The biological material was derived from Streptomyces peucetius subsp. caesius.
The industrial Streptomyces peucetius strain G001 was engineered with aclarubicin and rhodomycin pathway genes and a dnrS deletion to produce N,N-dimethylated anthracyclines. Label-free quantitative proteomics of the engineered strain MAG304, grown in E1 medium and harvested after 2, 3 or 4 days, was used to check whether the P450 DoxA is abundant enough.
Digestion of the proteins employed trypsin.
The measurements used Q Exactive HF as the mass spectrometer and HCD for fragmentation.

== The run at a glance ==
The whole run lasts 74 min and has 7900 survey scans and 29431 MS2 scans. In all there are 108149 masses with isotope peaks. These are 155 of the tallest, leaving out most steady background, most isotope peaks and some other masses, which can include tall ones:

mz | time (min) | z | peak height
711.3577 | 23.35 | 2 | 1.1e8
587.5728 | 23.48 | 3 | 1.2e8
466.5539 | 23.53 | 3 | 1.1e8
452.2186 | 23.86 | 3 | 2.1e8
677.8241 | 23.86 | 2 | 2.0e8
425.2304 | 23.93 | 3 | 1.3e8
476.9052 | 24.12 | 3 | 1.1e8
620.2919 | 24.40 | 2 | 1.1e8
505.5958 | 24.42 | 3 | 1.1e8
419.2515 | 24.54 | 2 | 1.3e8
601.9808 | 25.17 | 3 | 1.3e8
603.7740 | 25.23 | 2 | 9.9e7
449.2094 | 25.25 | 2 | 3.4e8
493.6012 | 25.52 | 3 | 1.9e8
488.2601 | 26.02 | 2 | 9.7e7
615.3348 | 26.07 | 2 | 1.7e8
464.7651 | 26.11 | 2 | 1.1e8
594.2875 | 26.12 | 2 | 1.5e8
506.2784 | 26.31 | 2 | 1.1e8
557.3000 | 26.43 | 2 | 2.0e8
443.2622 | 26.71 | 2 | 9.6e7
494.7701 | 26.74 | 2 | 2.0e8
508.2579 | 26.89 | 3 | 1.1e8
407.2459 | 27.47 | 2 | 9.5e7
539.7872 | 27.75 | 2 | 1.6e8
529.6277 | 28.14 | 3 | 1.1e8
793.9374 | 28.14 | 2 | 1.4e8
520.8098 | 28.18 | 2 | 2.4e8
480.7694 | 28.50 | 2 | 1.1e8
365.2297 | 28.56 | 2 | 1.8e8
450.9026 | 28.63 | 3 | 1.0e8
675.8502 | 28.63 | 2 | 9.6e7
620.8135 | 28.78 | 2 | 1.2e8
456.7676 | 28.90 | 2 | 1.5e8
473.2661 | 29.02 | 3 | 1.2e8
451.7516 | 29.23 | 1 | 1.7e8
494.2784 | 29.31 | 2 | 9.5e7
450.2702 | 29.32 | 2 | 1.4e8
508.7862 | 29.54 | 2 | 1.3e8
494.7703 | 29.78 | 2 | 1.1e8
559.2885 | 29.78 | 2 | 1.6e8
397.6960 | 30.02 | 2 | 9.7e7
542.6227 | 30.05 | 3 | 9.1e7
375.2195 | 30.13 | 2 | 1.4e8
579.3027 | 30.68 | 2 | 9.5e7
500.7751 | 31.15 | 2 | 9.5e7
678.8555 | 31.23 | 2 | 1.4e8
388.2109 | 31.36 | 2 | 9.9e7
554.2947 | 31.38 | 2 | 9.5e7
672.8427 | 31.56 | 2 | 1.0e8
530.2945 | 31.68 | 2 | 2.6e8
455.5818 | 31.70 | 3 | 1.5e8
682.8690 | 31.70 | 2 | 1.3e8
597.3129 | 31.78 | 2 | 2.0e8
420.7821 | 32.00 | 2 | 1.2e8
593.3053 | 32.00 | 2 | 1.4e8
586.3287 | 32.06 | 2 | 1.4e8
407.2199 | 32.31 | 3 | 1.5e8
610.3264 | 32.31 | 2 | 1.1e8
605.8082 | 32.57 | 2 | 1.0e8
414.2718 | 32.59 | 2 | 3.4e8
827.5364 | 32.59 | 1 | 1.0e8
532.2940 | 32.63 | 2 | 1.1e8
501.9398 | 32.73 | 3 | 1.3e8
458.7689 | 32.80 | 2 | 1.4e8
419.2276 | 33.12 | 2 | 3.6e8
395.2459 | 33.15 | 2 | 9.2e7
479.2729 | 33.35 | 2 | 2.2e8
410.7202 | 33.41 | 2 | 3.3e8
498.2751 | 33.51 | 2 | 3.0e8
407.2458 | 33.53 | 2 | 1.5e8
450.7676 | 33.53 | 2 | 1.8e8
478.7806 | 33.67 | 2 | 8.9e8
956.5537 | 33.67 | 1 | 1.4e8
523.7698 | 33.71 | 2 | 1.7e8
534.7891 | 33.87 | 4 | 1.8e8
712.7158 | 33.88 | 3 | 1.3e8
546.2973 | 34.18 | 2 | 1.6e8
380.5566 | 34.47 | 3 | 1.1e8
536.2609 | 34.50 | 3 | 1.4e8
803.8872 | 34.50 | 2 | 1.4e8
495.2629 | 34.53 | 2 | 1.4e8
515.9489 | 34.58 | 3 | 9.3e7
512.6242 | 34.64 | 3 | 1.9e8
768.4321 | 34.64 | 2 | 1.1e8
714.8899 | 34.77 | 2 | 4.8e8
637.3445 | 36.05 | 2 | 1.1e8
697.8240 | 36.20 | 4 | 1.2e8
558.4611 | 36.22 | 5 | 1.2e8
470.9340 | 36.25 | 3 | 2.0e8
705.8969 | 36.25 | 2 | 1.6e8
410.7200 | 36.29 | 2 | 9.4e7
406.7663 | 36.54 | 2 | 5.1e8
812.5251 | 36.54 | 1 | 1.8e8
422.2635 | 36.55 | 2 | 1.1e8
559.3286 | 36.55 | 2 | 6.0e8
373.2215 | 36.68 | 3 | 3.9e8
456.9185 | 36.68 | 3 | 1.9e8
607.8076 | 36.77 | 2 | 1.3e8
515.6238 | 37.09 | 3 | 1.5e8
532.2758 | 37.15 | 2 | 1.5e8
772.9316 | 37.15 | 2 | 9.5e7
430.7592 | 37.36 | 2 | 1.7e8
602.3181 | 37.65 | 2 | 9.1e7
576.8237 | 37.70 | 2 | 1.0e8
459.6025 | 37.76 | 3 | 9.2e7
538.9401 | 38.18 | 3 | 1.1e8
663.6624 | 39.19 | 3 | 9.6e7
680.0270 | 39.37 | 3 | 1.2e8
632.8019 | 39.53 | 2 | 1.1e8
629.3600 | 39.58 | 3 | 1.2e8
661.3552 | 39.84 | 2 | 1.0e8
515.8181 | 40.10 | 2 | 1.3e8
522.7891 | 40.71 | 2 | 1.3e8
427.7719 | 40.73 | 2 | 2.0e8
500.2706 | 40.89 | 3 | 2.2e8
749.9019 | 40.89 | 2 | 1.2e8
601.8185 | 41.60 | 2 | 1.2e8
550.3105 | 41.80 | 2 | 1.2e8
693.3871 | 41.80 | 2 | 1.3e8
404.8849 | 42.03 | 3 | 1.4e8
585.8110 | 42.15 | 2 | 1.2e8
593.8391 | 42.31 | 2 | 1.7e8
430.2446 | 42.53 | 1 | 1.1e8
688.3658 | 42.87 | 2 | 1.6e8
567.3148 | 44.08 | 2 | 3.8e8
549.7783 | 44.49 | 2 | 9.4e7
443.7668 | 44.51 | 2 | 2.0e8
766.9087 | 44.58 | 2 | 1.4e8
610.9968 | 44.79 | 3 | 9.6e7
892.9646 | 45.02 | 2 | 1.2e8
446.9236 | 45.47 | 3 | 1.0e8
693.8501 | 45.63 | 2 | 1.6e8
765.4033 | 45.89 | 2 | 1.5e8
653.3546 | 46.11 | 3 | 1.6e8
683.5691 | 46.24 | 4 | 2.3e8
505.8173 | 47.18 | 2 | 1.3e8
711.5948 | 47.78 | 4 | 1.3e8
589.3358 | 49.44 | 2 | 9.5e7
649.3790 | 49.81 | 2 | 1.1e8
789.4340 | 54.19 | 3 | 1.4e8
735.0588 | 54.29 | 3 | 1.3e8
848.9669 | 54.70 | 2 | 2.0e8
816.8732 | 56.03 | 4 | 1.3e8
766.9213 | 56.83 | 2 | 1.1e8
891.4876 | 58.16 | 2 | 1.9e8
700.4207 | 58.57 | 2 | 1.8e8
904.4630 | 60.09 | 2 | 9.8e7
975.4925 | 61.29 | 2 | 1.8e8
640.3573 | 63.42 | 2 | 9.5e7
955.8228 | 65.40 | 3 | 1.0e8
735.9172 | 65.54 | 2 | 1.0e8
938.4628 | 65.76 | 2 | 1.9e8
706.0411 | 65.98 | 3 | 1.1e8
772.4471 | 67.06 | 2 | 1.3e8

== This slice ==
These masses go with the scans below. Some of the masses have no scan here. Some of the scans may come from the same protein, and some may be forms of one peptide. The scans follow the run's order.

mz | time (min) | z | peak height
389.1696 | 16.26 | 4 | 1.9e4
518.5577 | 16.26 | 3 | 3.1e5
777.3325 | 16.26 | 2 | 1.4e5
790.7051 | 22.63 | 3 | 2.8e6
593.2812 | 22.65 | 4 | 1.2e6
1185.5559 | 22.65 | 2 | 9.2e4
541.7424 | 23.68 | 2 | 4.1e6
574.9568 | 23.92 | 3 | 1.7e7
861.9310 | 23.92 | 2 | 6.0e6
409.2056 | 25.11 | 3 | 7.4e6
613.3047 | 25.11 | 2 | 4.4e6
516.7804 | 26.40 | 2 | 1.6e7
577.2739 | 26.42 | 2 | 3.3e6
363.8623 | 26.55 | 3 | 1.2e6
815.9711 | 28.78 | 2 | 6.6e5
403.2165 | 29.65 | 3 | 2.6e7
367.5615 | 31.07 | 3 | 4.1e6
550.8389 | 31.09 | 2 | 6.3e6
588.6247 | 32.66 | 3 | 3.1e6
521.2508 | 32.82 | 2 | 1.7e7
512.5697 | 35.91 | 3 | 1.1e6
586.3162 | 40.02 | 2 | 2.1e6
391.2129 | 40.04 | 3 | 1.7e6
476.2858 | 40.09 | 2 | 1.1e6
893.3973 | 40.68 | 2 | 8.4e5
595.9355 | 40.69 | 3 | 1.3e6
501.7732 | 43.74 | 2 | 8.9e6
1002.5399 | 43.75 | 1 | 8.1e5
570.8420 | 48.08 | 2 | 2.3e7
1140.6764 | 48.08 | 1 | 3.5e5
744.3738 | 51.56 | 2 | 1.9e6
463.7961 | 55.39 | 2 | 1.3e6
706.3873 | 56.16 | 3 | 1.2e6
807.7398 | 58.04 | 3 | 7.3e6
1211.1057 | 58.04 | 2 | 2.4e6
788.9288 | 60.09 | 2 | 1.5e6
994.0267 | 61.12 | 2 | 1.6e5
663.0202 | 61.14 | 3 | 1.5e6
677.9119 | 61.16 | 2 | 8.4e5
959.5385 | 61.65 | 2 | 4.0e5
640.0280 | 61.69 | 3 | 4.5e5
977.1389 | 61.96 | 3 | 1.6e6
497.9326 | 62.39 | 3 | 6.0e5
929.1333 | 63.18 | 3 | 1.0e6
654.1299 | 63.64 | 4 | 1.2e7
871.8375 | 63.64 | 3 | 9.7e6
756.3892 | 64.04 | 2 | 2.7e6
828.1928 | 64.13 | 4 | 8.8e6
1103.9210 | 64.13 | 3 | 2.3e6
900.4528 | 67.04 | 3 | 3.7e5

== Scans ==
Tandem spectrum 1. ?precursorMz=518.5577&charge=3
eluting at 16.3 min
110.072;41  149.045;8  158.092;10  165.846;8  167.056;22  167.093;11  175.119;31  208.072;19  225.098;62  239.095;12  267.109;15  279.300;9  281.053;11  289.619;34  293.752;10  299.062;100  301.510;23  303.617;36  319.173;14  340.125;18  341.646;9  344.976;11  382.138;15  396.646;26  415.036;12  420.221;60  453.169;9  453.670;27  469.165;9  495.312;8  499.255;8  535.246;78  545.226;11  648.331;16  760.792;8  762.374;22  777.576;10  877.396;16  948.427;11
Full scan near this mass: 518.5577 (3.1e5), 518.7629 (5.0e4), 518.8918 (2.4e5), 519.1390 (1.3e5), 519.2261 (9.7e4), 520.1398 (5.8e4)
Possible identities:
  SHDEHADNLDTSGR, confident
Peak labels: H immonium (110.072), y1-NH3 (158.092), y1 (175.119), b2 (225.098), int. EH (267.109), b5++ (303.617), y3 (319.173), b3 (340.125), int. HDE (382.138), b7++ (396.646), y4 (420.221), int. DEHA (453.169), b8++ (453.670), b4 (469.165), y5 (535.246), y6 (648.331), y7 (762.374), y8 (877.396)

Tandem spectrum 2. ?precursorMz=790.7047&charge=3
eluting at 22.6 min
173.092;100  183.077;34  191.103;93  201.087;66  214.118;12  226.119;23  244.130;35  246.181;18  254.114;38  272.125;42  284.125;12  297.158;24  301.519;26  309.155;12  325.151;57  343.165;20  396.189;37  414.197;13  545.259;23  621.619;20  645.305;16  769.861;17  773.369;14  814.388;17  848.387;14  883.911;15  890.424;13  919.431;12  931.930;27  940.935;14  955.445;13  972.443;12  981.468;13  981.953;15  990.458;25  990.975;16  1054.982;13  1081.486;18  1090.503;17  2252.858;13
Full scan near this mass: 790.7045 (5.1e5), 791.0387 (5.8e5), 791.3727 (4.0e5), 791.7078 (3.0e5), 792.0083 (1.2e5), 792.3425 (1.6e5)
Possible identities:
  EAAAAYADKHQAAQHTESVEATA, probable
From: 1,2-phenylacetyl-CoA epoxidase subunit A (paaA, A0ABY6IBH4)
Peak labels: a2 (173.092), b2-H2O (183.077), y2 (191.103), b2 (201.087), int. AAA (214.118), a3 (244.130), b3-H2O (254.114), b3 (272.125), b4-H2O (325.151), b4 (343.165), b5-H2O (396.189), b5 (414.197), b15-H2O++ (773.369), b18-H2O++ (931.930), b18++ (940.935), b19-H2O++ (981.468), b19-NH3++ (981.953), b19++ (990.458), b20++ (1054.982), b21-H2O++ (1081.486), b21++ (1090.503)

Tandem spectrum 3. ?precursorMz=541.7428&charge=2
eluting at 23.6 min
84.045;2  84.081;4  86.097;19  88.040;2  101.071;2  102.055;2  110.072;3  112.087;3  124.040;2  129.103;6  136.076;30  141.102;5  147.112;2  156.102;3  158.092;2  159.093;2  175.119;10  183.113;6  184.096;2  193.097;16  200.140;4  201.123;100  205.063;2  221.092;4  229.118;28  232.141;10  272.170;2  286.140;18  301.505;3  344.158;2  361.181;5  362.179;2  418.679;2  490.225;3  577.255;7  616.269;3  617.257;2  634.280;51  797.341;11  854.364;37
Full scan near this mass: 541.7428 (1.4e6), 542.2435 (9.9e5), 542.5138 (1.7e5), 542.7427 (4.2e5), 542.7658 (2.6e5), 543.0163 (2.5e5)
Possible identities:
  DLGYGSEEGR, confident
Peak labels: E-H2O immonium (84.045), L/I immonium (86.097), a1 (88.040), E immonium (102.055), R-NH3 immonium (112.087), Y immonium (136.076), y1-NH3 (158.092), y1 (175.119), int. GY-CO (193.097), a2 (201.123), int. GY (221.092), b2 (229.118), y2 (232.141), b3 (286.140), y3-NH3 (344.158), y3 (361.181), y8-H2O++ (418.679), y4 (490.225), y5 (577.255), y6-H2O (616.269), y6-NH3 (617.257), y6 (634.280), y7 (797.341), y8 (854.364)

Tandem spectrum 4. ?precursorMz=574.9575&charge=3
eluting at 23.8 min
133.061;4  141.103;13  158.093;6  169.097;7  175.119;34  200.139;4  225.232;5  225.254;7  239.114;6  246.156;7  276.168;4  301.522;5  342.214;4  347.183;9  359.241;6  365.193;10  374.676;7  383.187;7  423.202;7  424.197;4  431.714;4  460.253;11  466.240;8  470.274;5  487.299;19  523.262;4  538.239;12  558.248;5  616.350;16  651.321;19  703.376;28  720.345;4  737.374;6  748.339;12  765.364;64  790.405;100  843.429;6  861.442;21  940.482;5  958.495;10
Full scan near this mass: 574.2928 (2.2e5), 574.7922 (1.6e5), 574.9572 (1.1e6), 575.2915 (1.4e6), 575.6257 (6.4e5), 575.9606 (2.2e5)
Possible identities:
  NLHTGQNPASSEQLAR, confident
From: Type 1 glutamine amidotransferase domain-containing protein (OGH68_33940, A0ABY6IG60)
Peak labels: int. PA-CO (141.103), y1-NH3 (158.093), int. PA (169.097), y1 (175.119), a2 (200.139), int. HT (239.114), y2 (246.156), y3-NH3 (342.214), b3-H2O (347.183), y3 (359.241), b3 (365.193), b7-NH3++ (374.676), b7++ (383.187), b8-NH3++ (423.202), int. HTGQ (424.197), b8++ (431.714), b4 (466.240), y4-NH3 (470.274), y4 (487.299), b5 (523.262), b6 (651.321), y6 (703.376), a7 (737.374), b7-NH3 (748.339), b7 (765.364), y7 (790.405), y8-H2O (843.429), y8 (861.442), y9-H2O (940.482), y9 (958.495)

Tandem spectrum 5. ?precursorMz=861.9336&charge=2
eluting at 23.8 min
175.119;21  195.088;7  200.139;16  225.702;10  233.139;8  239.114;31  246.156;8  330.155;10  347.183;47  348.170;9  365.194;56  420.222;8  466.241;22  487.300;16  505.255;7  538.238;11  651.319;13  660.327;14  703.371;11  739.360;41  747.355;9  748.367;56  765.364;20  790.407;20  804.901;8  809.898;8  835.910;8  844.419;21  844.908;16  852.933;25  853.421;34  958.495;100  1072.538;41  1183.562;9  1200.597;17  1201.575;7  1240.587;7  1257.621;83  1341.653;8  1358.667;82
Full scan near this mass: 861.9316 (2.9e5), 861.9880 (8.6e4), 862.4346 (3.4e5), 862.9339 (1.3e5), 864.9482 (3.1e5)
The same neutral mass as scan 4, in a different charge state and at about the same time. Shared peaks include that scan's b6, b7, y1, y2, y4, y6, y7 and y9.
Possible identities:
  NLHTGQNPASSEQLAR, confident
From: Type 1 glutamine amidotransferase domain-containing protein (OGH68_33940, A0ABY6IG60)
Peak labels: y1 (175.119), a2 (200.139), int. HT (239.114), y2 (246.156), b3-H2O (347.183), b3-NH3 (348.170), b3 (365.194), b4 (466.241), y4 (487.300), b5-H2O (505.255), b6 (651.319), y6 (703.371), b14++ (739.360), b7-H2O (747.355), y14++ (748.367), b7 (765.364), y7 (790.407), y15++ (804.901), p-H2O++ (852.933), p-NH3++ (853.421), y9 (958.495), y10 (1072.538), y11-NH3 (1183.562), y11 (1200.597), y12-NH3 (1240.587), y12 (1257.621), y13 (1358.667)

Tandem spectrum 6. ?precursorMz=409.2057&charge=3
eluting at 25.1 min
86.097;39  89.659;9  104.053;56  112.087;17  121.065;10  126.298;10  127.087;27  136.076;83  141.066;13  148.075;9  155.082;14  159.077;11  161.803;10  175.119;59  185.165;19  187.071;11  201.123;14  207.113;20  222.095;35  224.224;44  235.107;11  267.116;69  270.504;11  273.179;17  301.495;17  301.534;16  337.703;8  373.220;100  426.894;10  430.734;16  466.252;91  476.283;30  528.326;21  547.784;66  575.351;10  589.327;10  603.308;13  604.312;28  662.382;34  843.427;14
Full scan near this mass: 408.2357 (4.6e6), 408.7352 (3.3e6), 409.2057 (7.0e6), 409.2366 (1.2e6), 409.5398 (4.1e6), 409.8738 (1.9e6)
Possible identities:
  MYADAETIRR, confident
Peak labels: L/I immonium (86.097), M immonium (104.053), R-NH3 immonium (112.087), Y immonium (136.076), int. AD-CO (159.077), y1 (175.119), int. AD (187.071), int. YA-CO (207.113), int. YA (235.107), a2 (267.116), y4++ (273.179), y5++ (337.703), y6++ (373.220), y7++ (430.734), y8++ (466.252), y4-NH3 (528.326), y9++ (547.784), y7-NH3 (843.427)

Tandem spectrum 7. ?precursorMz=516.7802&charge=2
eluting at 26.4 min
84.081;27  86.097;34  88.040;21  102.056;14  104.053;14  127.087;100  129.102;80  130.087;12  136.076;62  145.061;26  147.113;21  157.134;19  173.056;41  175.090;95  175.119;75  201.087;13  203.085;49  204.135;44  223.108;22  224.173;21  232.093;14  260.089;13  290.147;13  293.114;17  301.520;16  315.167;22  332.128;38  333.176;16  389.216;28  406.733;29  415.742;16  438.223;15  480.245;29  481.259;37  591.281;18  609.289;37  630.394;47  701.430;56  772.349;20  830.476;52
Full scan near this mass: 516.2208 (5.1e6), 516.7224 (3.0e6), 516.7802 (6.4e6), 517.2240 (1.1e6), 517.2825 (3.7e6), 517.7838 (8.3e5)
Possible identities:
  AMEALKVDR, confident
Peak labels: K-NH3 immonium (84.081), L/I immonium (86.097), D immonium (88.040), E immonium (102.056), M immonium (104.053), a2 (175.090), y1 (175.119), int. EA (201.087), b2 (203.085), y2 (290.147), b3 (332.128), y3 (389.216), y7-H2O++ (406.733), y7++ (415.742), y8++ (481.259), y5 (630.394), y6 (701.430), y7 (830.476)

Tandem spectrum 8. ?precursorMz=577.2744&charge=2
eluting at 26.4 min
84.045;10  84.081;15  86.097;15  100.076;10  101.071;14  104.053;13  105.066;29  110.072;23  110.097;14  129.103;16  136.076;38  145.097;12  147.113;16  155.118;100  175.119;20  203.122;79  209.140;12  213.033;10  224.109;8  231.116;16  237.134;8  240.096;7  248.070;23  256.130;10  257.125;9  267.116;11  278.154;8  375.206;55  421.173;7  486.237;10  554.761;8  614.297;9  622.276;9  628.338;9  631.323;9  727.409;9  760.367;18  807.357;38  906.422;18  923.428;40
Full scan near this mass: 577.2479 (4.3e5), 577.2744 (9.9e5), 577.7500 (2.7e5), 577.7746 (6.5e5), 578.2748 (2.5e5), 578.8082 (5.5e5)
Possible identities:
  VMYEQQPMK, confident
From: Cytochrome ubiquinol oxidase subunit I (OGH68_18355, A0ABY6I8A9)
Peak labels: E-H2O immonium (84.045), K-NH3 immonium (84.081), Q immonium (101.071), M immonium (104.053), y1-H2O (129.103), Y immonium (136.076), y1 (147.113), a2 (203.122), b2 (231.116), y2 (278.154), y3 (375.206), int. YEQ (421.173), y4-NH3 (486.237), y5-NH3 (614.297), y5 (631.323), y6 (760.367), y7 (923.428)

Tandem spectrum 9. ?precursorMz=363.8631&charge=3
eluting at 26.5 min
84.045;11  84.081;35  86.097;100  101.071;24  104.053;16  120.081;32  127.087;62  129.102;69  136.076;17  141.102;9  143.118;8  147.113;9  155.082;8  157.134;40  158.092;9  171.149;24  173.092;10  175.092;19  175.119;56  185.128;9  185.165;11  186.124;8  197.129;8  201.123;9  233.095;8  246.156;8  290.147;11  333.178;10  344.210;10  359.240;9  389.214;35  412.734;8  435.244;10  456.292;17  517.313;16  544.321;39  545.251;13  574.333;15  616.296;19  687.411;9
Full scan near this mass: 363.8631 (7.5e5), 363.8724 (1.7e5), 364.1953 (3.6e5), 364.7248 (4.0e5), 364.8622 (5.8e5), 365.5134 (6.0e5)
Against scan 7, the neutral mass is about 57.02 Da heavier. The peaks in common include that scan's y1, y2 and y3. Shifted by that mass: scan 7's y5 to 687.411.
Possible identities:
  AMEALK[Carbamidomethyl]VDR, likely
Peak labels: E-H2O immonium (84.045), L/I immonium (86.097), M immonium (104.053), y1-NH3 (158.092), a2 (175.092), y1 (175.119), y2 (290.147), y5++ (344.210), y3 (389.214), y7-H2O++ (435.244), y4 (574.333), y5 (687.411)

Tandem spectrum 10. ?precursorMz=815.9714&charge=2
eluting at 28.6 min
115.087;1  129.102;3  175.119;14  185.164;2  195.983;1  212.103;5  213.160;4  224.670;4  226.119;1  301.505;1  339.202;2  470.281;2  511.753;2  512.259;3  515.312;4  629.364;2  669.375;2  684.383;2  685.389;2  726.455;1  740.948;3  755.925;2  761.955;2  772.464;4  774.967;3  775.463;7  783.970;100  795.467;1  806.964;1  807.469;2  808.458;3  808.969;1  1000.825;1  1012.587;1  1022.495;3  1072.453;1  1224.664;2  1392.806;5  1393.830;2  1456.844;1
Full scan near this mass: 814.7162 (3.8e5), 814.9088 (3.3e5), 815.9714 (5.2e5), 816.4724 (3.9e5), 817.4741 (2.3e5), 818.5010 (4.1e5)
Possible identities: unknown

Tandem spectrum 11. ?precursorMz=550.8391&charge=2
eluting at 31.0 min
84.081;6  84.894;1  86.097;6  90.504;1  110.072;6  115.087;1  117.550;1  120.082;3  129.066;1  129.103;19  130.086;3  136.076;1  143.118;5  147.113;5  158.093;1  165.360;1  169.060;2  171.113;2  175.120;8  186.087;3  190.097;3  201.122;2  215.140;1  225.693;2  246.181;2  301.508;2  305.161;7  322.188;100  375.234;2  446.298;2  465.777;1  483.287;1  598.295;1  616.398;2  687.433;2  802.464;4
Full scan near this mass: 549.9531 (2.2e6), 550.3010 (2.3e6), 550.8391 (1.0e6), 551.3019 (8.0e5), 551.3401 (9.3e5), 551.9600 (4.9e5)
Possible identities:
  GLKDAGITVVK, confident
Peak labels: K-NH3 immonium (84.081), L/I immonium (86.097), y1-H2O (129.103), y1-NH3 (130.086), a2 (143.118), y1 (147.113), b2 (171.113), y2 (246.181), y4 (446.298), y9++ (465.777), y6 (616.398), y7 (687.433), y8 (802.464)

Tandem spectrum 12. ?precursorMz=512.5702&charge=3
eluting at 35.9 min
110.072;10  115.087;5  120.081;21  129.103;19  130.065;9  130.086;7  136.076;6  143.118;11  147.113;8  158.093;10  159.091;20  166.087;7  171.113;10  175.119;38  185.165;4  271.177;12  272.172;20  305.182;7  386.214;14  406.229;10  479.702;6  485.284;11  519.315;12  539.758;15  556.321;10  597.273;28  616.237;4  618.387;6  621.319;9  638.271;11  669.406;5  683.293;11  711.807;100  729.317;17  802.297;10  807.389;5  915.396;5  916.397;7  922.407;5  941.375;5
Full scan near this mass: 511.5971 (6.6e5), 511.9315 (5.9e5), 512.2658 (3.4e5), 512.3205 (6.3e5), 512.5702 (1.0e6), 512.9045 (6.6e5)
Possible identities:
  IGGDDRDADRPMAF, confident
From: Cytochrome ubiquinol oxidase subunit I (OGH68_18355, A0ABY6I8A9)
Peak labels: F immonium (120.081), a2 (143.118), y1 (166.087), b2 (171.113), y9++ (539.758), y10++ (597.273), y5 (621.319), y12++ (683.293), y13++ (711.807), b7 (729.317), y7 (807.389), y8 (922.407)

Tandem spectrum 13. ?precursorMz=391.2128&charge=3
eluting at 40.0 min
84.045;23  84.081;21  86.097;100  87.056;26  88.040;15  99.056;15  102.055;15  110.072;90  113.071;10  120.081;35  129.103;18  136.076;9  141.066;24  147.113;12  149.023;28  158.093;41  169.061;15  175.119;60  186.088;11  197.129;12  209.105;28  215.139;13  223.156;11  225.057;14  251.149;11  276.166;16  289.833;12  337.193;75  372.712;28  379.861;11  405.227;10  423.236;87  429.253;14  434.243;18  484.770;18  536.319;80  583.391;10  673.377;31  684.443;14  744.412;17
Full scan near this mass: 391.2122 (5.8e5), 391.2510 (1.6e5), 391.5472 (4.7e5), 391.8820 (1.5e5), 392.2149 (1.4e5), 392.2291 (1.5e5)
Possible identities:
  NAELAHIFTR, confident
Peak labels: E-H2O immonium (84.045), L/I immonium (86.097), a1 (87.056), E immonium (102.055), H immonium (110.072), F immonium (120.081), a2 (158.093), b2-NH3 (169.061), y1 (175.119), b2 (186.088), int. AH (209.105), int. HI-CO (223.156), int. HI (251.149), y2 (276.166), y5++ (337.193), y6++ (372.712), y3-H2O (405.227), y3 (423.236), y7++ (429.253), y8-H2O++ (484.770), y4 (536.319), y5 (673.377), y6 (744.412)

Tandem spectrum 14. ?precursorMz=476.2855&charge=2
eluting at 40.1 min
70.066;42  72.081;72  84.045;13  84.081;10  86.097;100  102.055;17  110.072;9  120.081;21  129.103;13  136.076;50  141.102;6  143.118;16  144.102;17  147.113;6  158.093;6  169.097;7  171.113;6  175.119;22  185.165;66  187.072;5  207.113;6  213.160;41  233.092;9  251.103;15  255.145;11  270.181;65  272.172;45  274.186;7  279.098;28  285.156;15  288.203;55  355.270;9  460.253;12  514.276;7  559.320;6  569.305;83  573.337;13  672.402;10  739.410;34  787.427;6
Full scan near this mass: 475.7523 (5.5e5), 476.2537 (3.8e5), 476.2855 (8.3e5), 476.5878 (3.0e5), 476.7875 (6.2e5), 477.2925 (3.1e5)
Possible identities:
  VLGLPAEPR, confident
From: Acyl-CoA dehydrogenase family protein (OGH68_34460, A0ABY6IGC8)
Peak labels: P immonium (70.066), V immonium (72.081), E-H2O immonium (84.045), L/I immonium (86.097), E immonium (102.055), int. PA-CO (141.102), int. LG-CO (143.118), y1-NH3 (158.093), int. PA (169.097), int. LG (171.113), y1 (175.119), a2 (185.165), b2 (213.160), y2-NH3 (255.145), b3 (270.181), y2 (272.172), y5++ (285.156), y5 (569.305), y7 (739.410)
Likely co-fragmented peptide: YDVIGDIR (2+), giving b2 (279.098), y2 (288.203), y4 (460.253), y5 (573.337), y6 (672.402), y7 (787.427)

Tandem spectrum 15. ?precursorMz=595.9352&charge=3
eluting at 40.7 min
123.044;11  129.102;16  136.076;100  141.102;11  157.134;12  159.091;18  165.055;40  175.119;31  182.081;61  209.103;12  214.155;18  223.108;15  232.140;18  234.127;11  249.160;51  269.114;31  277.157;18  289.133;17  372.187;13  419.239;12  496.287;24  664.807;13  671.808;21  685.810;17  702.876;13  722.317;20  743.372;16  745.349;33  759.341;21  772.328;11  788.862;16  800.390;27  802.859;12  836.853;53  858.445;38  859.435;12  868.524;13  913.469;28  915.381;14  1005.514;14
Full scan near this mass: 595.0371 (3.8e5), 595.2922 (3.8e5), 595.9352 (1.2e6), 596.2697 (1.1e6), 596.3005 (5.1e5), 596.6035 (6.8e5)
Compared with scan 12, this peptide measures about 250.10 Da heavier. Shifted by that mass, divided by the ion's charge: scan 12's y9++ to 664.807 (y11++ here), y10++ to 722.317 (y12++ here), y13++ to 836.853 (y15++ here).
Possible identities:
  IGGDDRDADRPMAFSY, probable
From: Cytochrome ubiquinol oxidase subunit I (OGH68_18355, A0ABY6I8A9)
Peak labels: Y immonium (136.076), y1 (182.081), y2 (269.114), y11++ (664.807), b13++ (685.810), y12++ (722.317), b14++ (759.341), b15++ (802.859), y15++ (836.853), b9 (915.381)

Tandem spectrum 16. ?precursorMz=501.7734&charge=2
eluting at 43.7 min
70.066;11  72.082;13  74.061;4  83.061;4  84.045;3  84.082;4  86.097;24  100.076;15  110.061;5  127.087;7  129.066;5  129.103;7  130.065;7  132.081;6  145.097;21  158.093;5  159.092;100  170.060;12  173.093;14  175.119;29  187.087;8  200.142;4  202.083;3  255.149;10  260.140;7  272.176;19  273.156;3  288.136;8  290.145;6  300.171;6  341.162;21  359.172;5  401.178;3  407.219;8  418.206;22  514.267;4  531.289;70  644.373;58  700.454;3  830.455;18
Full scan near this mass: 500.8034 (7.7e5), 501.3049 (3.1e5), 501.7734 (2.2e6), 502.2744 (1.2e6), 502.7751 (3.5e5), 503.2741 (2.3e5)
Possible identities:
  ATWLLQDR, confident
From: Type 1 glutamine amidotransferase domain-containing protein (OGH68_33940, A0ABY6IG60)
Peak labels: T immonium (74.061), Q-NH3 immonium (84.045), L/I immonium (86.097), a2 (145.097), y1-NH3 (158.093), W immonium (159.092), b2 (173.093), y1 (175.119), int. TW-CO (260.140), int. WL-CO (272.176), int. TW (288.136), y2 (290.145), int. WL (300.171), b3-H2O (341.162), b3 (359.172), y3-NH3 (401.178), y6-NH3++ (407.219), y3 (418.206), y4-NH3 (514.267), y4 (531.289), y5 (644.373), y6 (830.455)

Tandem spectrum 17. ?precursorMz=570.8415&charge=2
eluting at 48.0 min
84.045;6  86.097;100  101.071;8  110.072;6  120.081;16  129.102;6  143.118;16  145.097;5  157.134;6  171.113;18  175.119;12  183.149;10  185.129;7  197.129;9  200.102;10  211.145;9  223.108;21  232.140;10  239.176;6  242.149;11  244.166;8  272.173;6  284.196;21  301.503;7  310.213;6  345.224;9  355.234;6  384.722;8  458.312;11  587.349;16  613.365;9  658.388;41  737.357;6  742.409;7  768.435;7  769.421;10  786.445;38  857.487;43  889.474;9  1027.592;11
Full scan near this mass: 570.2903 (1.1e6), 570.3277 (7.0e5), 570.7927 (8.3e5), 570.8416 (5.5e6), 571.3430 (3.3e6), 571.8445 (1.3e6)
Possible identities:
  LGLAQAELLGR, confident
From: Tetratricopeptide repeat protein (OGH68_25280, A0ABY6IBT1)
Peak labels: E-H2O immonium (84.045), L/I immonium (86.097), Q immonium (101.071), a2 (143.118), int. LA-CO (157.134), b2 (171.113), y1 (175.119), int. LA (185.129), int. AQ (200.102), y2 (232.140), int. GLA (242.149), b3 (284.196), y3 (345.224), b4 (355.234), y7-H2O++ (384.722), y4 (458.312), y5 (587.349), y6 (658.388), y7-H2O (768.435), y7-NH3 (769.421), y7 (786.445), y8 (857.487), y10 (1027.592)

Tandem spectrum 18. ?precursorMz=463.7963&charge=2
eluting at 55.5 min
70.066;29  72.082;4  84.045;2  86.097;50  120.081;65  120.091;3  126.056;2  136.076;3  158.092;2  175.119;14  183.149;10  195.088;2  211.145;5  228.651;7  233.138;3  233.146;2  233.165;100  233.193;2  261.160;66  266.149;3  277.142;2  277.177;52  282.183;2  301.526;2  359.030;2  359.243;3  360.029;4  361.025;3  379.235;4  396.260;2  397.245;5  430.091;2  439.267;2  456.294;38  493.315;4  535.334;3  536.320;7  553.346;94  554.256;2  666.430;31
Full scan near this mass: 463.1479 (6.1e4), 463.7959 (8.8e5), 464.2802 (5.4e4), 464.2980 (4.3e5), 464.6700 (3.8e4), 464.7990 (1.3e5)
Possible identities:
  FLLPPALR, confident
From: Cytochrome ubiquinol oxidase subunit I (OGH68_18355, A0ABY6I8A9)
Peak labels: P immonium (70.066), L/I immonium (86.097), F immonium (120.081), y1-NH3 (158.092), y1 (175.119), int. LP-CO (183.149), int. LP (211.145), y4++ (228.651), a2 (233.165), b2 (261.160), int. PPA (266.149), y5++ (277.177), int. PAL (282.183), y3 (359.243), int. LPPA (379.235), y4-NH3 (439.267), y4 (456.294), y5-NH3 (536.320), y5 (553.346), y6 (666.430)

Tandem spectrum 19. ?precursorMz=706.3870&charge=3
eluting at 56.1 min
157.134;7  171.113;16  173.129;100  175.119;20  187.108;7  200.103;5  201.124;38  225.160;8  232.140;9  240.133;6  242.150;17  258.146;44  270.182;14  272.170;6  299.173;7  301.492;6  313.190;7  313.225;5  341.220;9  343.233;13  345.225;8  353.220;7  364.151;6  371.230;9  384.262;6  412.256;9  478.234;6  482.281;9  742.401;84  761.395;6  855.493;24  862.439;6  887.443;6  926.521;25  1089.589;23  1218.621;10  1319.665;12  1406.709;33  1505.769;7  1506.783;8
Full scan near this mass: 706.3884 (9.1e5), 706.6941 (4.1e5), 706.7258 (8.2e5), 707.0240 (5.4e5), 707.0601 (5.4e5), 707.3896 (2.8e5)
Possible identities:
  TVGLVAAVSTEYALPYHVAR, confident
Peak labels: int. GL (171.113), a2 (173.129), y1 (175.119), int. VS (187.108), b2 (201.124), b3-H2O (240.133), int. VAA (242.150), b3 (258.146), int. VGL (270.182), int. GLVA (341.220), a4 (343.233), y3 (345.225), b4-H2O (353.220), int. EYA (364.151), b4 (371.230), y4 (482.281), y6 (742.401), y7 (855.493), y8 (926.521), y9 (1089.589), y10 (1218.621), y11 (1319.665), y12 (1406.709), y13 (1505.769), y13 isotope (1506.783)

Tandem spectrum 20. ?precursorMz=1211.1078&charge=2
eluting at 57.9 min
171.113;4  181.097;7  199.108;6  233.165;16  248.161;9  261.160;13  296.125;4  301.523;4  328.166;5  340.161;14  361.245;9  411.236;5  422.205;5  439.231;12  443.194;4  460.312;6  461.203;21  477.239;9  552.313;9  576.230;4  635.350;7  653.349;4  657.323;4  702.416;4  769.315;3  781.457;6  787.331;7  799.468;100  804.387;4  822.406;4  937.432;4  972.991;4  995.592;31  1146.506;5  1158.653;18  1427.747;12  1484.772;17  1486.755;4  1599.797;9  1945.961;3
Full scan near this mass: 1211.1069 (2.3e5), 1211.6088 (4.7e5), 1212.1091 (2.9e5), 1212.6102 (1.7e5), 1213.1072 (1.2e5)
Possible identities:
  FLTDPTFDGPGDYPVPGGQVLTK, confident
Peak labels: int. PT-CO (171.113), int. PT-H2O (181.097), int. PT (199.108), a2 (233.165), y2 (248.161), b2 (261.160), int. PGGQ (340.161), y3 (361.245), int. PGGQV (439.231), y4 (460.312), int. DPTF (461.203), b4 (477.239), int. PGGQVL (552.313), b6-H2O (657.323), y7 (702.416), y8-H2O (781.457), y8 (799.468), b7-H2O (804.387), b7 (822.406), b8 (937.432), y19++ (972.991), y10 (995.592), y11 (1158.653), y14 (1427.747), y15 (1484.772), y16 (1599.797)

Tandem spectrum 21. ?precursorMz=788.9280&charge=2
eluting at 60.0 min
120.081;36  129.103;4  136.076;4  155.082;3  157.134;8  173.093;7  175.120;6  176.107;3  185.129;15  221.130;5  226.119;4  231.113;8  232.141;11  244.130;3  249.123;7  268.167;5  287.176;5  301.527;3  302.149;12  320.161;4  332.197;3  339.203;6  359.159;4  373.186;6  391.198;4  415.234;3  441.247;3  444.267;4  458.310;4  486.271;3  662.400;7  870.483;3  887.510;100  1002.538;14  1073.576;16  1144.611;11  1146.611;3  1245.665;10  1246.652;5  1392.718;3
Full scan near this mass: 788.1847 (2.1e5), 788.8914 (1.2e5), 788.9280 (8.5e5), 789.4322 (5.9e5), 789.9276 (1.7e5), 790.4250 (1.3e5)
Possible identities:
  LAFTAADPQGFLIGR, confident
Peak labels: F immonium (120.081), int. TA-H2O (155.082), a2 (157.134), int. TA (173.093), y1 (175.120), b2 (185.129), int. FT-CO (221.130), int. PQ (226.119), int. FT-H2O (231.113), y2 (232.141), int. TAA (244.130), int. FT (249.123), int. AFT-H2O (302.149), int. AFT (320.161), b3 (332.197), int. TAAD (359.159), int. AFTA (391.198), b4-H2O (415.234), y4 (458.310), b5-H2O (486.271), y6 (662.400), y8-NH3 (870.483), y8 (887.510), y9 (1002.538), y10 (1073.576), y11 (1144.611), y12 (1245.665), y13 (1392.718)

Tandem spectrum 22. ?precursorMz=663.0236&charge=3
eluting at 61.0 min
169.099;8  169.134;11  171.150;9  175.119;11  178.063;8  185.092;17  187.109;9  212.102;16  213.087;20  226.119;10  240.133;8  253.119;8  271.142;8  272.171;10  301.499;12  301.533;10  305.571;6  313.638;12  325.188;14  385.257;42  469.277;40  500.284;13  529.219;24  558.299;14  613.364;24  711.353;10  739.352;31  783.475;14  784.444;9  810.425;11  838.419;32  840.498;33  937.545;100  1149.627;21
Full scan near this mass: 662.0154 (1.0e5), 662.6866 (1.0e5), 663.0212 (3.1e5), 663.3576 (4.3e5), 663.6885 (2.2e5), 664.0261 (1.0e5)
Possible identities:
  GHGGYGPLVPDPGGLLDLPR, probable
Peak labels: y1 (175.119), int. PD-CO (185.092), int. PGG (212.102), int. PD (213.087), y2 (272.171), b7++ (313.638), int. PGGL (325.188), y3 (385.257), y9++ (469.277), y4 (500.284), b6 (529.219), y5 (613.364), a8 (711.353), b8 (739.352), y7 (783.475), a9 (810.425), b9 (838.419), y8 (840.498), y9 (937.545), y11 (1149.627)

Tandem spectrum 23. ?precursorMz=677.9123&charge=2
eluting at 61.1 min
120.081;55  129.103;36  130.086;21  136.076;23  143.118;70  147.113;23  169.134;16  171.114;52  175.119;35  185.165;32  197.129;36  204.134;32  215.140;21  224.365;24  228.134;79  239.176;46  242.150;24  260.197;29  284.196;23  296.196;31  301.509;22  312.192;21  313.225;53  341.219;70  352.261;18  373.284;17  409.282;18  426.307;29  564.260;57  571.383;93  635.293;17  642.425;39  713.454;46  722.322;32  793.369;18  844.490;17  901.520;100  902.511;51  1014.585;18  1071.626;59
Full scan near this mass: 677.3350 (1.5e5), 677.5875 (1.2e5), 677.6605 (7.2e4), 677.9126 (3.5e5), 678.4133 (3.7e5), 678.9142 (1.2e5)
Possible identities:
  LGIGLGMAAPTILK, likely
  IGIGLGMAAPTILK, unlikely
From: Acyl-CoA dehydrogenase family protein (OGH68_34460, A0ABY6IGC8)
Peak labels, assuming the first: y1-H2O (129.103), y1-NH3 (130.086), a2 (143.118), y1 (147.113), b2 (171.114), int. TI-H2O (197.129), int. TI (215.140), int. GIG (228.134), y2 (260.197), b3 (284.196), int. PTI (312.192), a4 (313.225), b4 (341.219), y3 (373.284), y5 (571.383), y6 (642.425), y7 (713.454), y8 (844.490), y9 (901.520), y10 (1014.585), y11 (1071.626)
Likely co-fragmented peptide: LVAGIQDLGGAGLSC[Carbamidomethyl]ATSELASAGSGGMR (4+), giving y1 (175.119), y6 (564.260), y7 (635.293), y8 (722.322), y9 (793.369)

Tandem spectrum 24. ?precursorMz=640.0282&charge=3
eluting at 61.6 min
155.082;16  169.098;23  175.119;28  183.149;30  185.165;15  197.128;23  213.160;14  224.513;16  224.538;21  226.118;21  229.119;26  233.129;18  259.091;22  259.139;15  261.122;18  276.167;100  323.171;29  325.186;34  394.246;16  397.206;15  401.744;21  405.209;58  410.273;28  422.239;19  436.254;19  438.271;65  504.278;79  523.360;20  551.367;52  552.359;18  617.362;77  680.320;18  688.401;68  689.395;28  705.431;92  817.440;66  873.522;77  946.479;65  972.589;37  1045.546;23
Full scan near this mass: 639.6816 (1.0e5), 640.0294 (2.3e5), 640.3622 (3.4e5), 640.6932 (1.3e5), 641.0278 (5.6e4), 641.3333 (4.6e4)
Possible identities:
  IPAGVLPGPAVEEALVETR, confident
Peak labels: int. PG (155.082), int. PA (169.098), y1 (175.119), a2 (183.149), int. VL-CO (185.165), int. VL (213.160), int. PAG (226.118), int. VE (229.119), int. EE (259.091), y2-NH3 (259.139), y2 (276.167), int. PGPA (323.171), int. PAGV (325.186), int. PAVE (397.206), y3 (405.209), a5 (410.273), int. PGPAV (422.239), b5 (438.271), y4 (504.278), y5 (617.362), y6 (688.401), b8 (705.431), y7 (817.440), b10 (873.522), y8 (946.479), b11 (972.589), y9 (1045.546)

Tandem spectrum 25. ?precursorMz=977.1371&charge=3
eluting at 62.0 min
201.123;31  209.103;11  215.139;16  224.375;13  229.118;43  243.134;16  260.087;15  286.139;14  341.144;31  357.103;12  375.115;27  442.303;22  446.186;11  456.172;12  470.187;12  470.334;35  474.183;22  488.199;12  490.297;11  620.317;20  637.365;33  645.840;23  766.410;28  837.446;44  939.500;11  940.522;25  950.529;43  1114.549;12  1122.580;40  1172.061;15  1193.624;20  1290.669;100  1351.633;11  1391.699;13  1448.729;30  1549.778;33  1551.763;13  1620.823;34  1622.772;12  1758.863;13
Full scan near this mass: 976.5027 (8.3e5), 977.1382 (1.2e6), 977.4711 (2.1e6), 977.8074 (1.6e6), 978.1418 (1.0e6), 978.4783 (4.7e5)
Possible identities:
  IDGSDVDWVNAHATGTPAGDLAEFTTLR, confident
Peak labels: a2 (201.123), int. AH (209.103), int. TL (215.139), b2 (229.118), int. DGS (260.087), b3 (286.139), int. PAGD (341.144), int. DGSD (375.115), b5-H2O (470.187), b5 (488.199), y4 (490.297), y5 (637.365), y12++ (645.840), y6 (766.410), y7 (837.446), y8 (950.529), y21++ (1114.549), y10 (1122.580), y22++ (1172.061), y11 (1193.624), y12 (1290.669), y13 (1391.699), y14 (1448.729), y15 (1549.778), y16 (1620.823)

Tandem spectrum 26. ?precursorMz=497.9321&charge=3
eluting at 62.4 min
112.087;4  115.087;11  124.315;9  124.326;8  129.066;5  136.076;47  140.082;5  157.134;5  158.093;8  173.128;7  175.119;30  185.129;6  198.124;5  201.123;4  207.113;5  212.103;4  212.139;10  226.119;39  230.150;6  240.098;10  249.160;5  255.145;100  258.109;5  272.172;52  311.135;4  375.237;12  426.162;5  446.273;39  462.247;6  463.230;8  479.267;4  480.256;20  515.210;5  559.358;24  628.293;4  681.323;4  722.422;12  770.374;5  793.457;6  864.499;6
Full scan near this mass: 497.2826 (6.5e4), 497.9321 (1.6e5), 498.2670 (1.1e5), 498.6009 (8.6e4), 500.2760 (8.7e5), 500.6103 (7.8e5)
Possible identities:
  EQADAIAAYLASIR, confident
From: Type 1 glutamine amidotransferase domain-containing protein (OGH68_33940, A0ABY6IG60)
Peak labels: R-NH3 immonium (112.087), Y immonium (136.076), int. AI-CO (157.134), y1-NH3 (158.093), int. SI-CO (173.128), y1 (175.119), int. AI (185.129), int. SI (201.123), b2-H2O (240.098), b2 (258.109), b3-H2O (311.135), y3 (375.237), b4-H2O (426.162), y4 (446.273), b5 (515.210), y5 (559.358), b6 (628.293), b7-H2O (681.323), y6 (722.422), b8 (770.374), y7 (793.457), y8 (864.499)

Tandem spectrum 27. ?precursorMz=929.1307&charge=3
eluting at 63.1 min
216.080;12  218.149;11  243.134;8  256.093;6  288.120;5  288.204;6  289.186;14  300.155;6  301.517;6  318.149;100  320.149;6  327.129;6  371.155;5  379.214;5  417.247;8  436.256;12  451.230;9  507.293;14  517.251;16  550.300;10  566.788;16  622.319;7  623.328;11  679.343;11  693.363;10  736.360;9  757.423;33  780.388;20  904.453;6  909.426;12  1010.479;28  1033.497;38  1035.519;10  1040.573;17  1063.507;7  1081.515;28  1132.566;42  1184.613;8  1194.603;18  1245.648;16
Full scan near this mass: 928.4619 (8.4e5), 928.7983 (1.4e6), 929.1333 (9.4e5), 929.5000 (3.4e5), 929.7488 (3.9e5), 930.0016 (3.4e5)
Possible identities:
  DVVHVEGPAEVIEGSALATESADAFAAK selected as M+2, confident
Peak labels: y2 (218.149), int. IE (243.134), int. ESA (288.120), y3 (289.186), int. AEV (300.155), y4 (436.256), b4 (451.230), y5 (507.293), b10++ (517.251), b5 (550.300), b11++ (566.788), y6 (622.319), b12++ (623.328), b6 (679.343), y7 (693.363), b7 (736.360), y8 (780.388), b9 (904.453), y9 (909.426), y10 (1010.479), b10 (1033.497), y11-H2O (1063.507), y11 (1081.515), b11 (1132.566), y12 (1194.603), b12 (1245.648)

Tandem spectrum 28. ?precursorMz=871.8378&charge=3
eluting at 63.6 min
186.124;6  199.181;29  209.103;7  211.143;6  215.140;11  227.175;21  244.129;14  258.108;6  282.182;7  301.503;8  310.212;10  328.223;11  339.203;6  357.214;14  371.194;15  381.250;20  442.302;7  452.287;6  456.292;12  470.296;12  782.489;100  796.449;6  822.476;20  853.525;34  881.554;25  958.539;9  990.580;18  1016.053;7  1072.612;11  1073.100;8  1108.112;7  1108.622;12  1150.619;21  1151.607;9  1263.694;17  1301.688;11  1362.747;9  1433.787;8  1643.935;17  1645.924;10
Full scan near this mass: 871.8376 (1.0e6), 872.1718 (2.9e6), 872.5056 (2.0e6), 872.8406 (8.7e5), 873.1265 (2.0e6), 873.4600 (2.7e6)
Possible identities:
  LLTAALDSGKPLAVLC[Carbamidomethyl]HAPAALLAAR, confident
From: Type 1 glutamine amidotransferase domain-containing protein (OGH68_33940, A0ABY6IG60)
Peak labels: int. GK (186.124), a2 (199.181), int. HA (209.103), int. PL (211.143), int. LT (215.140), b2 (227.175), int. TAA (244.129), int. PLA (282.182), b3-H2O (310.212), b3 (328.223), int. LTAA (357.214), int. AALD (371.194), b4-H2O (381.250), a5 (442.302), b5-H2O (452.287), b5 (470.296), y8 (782.489), y24+++ (796.449), y16++ (822.476), y9 (853.525), y19++ (958.539), y10 (990.580), y20++ (1016.053), y21++ (1072.612), y22++ (1108.112), y22++ isotope (1108.622), y11 (1150.619), y12 (1263.694), y13 (1362.747), y14 (1433.787), y16 (1643.935)

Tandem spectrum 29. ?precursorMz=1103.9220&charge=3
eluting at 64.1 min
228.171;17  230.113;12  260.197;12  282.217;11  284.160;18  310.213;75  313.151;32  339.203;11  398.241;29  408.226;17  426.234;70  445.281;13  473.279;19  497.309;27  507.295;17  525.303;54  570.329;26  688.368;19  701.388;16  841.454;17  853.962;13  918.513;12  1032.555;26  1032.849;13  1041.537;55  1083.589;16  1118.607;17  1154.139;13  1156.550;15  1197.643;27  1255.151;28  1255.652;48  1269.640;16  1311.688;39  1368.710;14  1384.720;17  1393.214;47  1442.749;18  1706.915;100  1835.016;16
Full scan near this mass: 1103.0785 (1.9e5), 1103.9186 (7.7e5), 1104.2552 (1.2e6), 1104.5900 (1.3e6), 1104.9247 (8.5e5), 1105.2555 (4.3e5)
Possible identities:
  SGAPLVYLDSAATTQKPLQVLDAERDFYLK, confident
Peak labels: int. TQ (230.113), y2 (260.197), int. PLV (310.213), b4 (313.151), int. PLQ (339.203), a5 (398.241), b5-H2O (408.226), b5 (426.234), int. PLVY (473.279), a6 (497.309), b6-H2O (507.295), b6 (525.303), y4 (570.329), b7 (688.368), int. PLVYLD (701.388), y6 (841.454), y14++ (853.962), y17++ (1032.555), y8 (1041.537), y19++ (1118.607), y20++ (1154.139), y9 (1156.550), y21++ (1197.643), y22++ (1255.151), y22++ isotope (1255.652), y10 (1269.640), y23++ (1311.688), y11 (1368.710), y24-NH3++ (1384.720), y24++ (1393.214), y25++ (1442.749), y14 (1706.915), y15 (1835.016)

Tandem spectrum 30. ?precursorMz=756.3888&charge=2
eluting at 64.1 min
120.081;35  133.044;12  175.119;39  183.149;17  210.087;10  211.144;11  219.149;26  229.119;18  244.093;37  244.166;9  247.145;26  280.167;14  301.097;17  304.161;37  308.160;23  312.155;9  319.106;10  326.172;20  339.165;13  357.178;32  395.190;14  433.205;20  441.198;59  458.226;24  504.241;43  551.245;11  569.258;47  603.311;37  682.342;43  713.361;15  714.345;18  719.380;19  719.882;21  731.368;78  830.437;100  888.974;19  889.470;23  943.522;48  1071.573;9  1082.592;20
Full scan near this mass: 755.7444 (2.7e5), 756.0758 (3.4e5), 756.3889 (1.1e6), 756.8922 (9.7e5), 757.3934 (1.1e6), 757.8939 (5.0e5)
Possible identities:
  [Gln->pyro-Glu]-QTLDQLVQVAEER, confident
From: Tetratricopeptide repeat protein (OGH68_25280, A0ABY6IBT1)
Peak labels: y1 (175.119), int. LD (229.119), int. DQ (244.093), y2 (304.161), b3-H2O (308.160), b3 (326.172), int. LDQ (357.178), y3 (433.205), b4 (441.198), int. TLDQ (458.226), y4 (504.241), b5-H2O (551.245), b5 (569.258), y5 (603.311), b6 (682.342), y6-H2O (713.361), y6-NH3 (714.345), y6 (731.368), y7 (830.437), y8 (943.522), y9 (1071.573)

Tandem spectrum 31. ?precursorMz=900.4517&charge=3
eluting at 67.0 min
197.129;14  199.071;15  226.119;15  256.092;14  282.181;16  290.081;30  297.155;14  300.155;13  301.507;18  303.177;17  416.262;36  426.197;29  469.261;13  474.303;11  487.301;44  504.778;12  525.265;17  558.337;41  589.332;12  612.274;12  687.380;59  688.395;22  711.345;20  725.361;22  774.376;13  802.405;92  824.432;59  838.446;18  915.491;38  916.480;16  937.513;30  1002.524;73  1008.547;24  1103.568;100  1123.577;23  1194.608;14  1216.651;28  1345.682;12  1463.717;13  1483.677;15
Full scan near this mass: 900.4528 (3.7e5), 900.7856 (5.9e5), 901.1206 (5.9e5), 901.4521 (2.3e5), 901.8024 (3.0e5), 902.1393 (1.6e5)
Possible identities:
  VPQAEWLLADAC[Carbamidomethyl]EITSLDEAALQR, confident
From: TrkA family potassium uptake protein (OGH68_28045, A0ABY6ID56)
Peak labels: b2 (197.129), int. PQ (226.119), int. C[Carbamidomethyl]E (290.081), int. PQA (297.155), int. LAD (300.155), y2 (303.177), y3 (416.262), int. PQAE (426.197), y4 (487.301), b5 (525.265), y5 (558.337), int. PQAEW (612.274), y6 (687.380), b6 (711.345), int. PQAEWL (725.361), y7 (802.405), b7 (824.432), y8 (915.491), b8 (937.513), y9 (1002.524), b9 (1008.547), y10 (1103.568), b10 (1123.577), b11 (1194.608), y11 (1216.651), y12 (1345.682), b13 (1483.677)

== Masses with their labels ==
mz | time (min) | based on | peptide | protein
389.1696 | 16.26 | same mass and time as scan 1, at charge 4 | SHDEHADNLDTSGR | -
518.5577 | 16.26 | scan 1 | SHDEHADNLDTSGR | -
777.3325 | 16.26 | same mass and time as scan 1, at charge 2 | SHDEHADNLDTSGR | -
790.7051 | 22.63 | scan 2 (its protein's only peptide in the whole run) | EAAAAYADKHQAAQHTESVEATA | paaA (rests on one peptide)
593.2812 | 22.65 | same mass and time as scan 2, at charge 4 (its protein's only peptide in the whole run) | EAAAAYADKHQAAQHTESVEATA | paaA (rests on one peptide)
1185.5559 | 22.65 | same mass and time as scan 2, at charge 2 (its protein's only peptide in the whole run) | EAAAAYADKHQAAQHTESVEATA | paaA (rests on one peptide)
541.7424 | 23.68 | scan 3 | DLGYGSEEGR | -
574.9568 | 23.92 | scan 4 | NLHTGQNPASSEQLAR | Type 1 glutamine amidotransferase domain-containing protein (A0ABY6IG60)
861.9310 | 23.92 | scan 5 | NLHTGQNPASSEQLAR | Type 1 glutamine amidotransferase domain-containing protein (A0ABY6IG60)
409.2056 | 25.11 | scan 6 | MYADAETIRR | -
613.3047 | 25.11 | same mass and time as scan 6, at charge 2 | MYADAETIRR | -
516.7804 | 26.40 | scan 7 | AMEALKVDR | -
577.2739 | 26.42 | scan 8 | VMYEQQPMK | Cytochrome ubiquinol oxidase subunit I (A0ABY6I8A9)
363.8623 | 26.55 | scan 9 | AMEALK[Carbamidomethyl]VDR (uncertain) | -
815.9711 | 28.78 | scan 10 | not assigned | -
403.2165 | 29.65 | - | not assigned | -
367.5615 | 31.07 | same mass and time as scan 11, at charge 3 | GLKDAGITVVK | -
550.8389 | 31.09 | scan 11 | GLKDAGITVVK | -
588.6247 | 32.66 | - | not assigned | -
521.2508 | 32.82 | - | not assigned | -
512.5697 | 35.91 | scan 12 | IGGDDRDADRPMAF | Cytochrome ubiquinol oxidase subunit I (A0ABY6I8A9)
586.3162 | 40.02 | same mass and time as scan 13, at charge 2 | NAELAHIFTR | -
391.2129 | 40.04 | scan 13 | NAELAHIFTR | -
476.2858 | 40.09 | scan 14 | VLGLPAEPR | Acyl-CoA dehydrogenase family protein (A0ABY6IGC8)
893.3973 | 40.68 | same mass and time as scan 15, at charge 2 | IGGDDRDADRPMAFSY | Cytochrome ubiquinol oxidase subunit I (A0ABY6I8A9)
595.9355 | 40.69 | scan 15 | IGGDDRDADRPMAFSY | Cytochrome ubiquinol oxidase subunit I (A0ABY6I8A9)
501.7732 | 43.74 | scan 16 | ATWLLQDR | Type 1 glutamine amidotransferase domain-containing protein (A0ABY6IG60)
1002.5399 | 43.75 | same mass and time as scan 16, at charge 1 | ATWLLQDR | Type 1 glutamine amidotransferase domain-containing protein (A0ABY6IG60)
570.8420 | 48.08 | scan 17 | LGLAQAELLGR | Tetratricopeptide repeat protein (A0ABY6IBT1)
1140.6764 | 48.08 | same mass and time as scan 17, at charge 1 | LGLAQAELLGR | Tetratricopeptide repeat protein (A0ABY6IBT1)
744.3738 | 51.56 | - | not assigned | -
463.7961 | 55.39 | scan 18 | FLLPPALR | Cytochrome ubiquinol oxidase subunit I (A0ABY6I8A9)
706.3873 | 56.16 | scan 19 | TVGLVAAVSTEYALPYHVAR | -
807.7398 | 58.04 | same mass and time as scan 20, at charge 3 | FLTDPTFDGPGDYPVPGGQVLTK | -
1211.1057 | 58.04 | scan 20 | FLTDPTFDGPGDYPVPGGQVLTK | -
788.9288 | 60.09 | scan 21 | LAFTAADPQGFLIGR | -
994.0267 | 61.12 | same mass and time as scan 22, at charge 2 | GHGGYGPLVPDPGGLLDLPR | -
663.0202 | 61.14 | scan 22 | GHGGYGPLVPDPGGLLDLPR | -
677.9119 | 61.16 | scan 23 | LGIGLGMAAPTILK (I or L uncertain) | Acyl-CoA dehydrogenase family protein (A0ABY6IGC8)
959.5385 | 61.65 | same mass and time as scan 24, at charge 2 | IPAGVLPGPAVEEALVETR | -
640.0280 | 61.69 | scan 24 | IPAGVLPGPAVEEALVETR | -
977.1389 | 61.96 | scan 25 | IDGSDVDWVNAHATGTPAGDLAEFTTLR | -
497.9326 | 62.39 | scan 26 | EQADAIAAYLASIR | Type 1 glutamine amidotransferase domain-containing protein (A0ABY6IG60)
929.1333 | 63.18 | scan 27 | DVVHVEGPAEVIEGSALATESADAFAAK selected as M+2 | -
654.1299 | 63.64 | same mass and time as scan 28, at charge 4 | LLTAALDSGKPLAVLC[Carbamidomethyl]HAPAALLAAR | Type 1 glutamine amidotransferase domain-containing protein (A0ABY6IG60)
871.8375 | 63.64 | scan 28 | LLTAALDSGKPLAVLC[Carbamidomethyl]HAPAALLAAR | Type 1 glutamine amidotransferase domain-containing protein (A0ABY6IG60)
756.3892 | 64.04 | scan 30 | [Gln->pyro-Glu]-QTLDQLVQVAEER | Tetratricopeptide repeat protein (A0ABY6IBT1)
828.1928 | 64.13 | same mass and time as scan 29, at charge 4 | SGAPLVYLDSAATTQKPLQVLDAERDFYLK | -
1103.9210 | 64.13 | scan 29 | SGAPLVYLDSAATTQKPLQVLDAERDFYLK | -
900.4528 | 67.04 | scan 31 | VPQAEWLLADAC[Carbamidomethyl]EITSLDEAALQR | TrkA family potassium uptake protein (A0ABY6ID56)

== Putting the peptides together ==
- Scans 4, 5, 16, 26 and 28: 4 peptides of Type 1 glutamine amidotransferase domain-containing protein (OGH68_33940, A0ABY6IG60). These scans cover residues 71-84, 125-150, 180-187 and 210-225 of its 234 residues.
- Scans 8, 12, 15 and 18: 4 peptides of Cytochrome ubiquinol oxidase subunit I (OGH68_18355, A0ABY6I8A9). These scans cover residues 247-255, 361-368 and 487-502 of its 502 residues.
- Scans 14 and 23: 2 peptides of Acyl-CoA dehydrogenase family protein (OGH68_34460, A0ABY6IGC8). These scans cover residues 76-89 and 375-383 of its 395 residues.
- Scans 17 and 30: 2 peptides of Tetratricopeptide repeat protein (OGH68_25280, A0ABY6IBT1). These scans cover residues 148-160 and 224-234 of its 322 residues.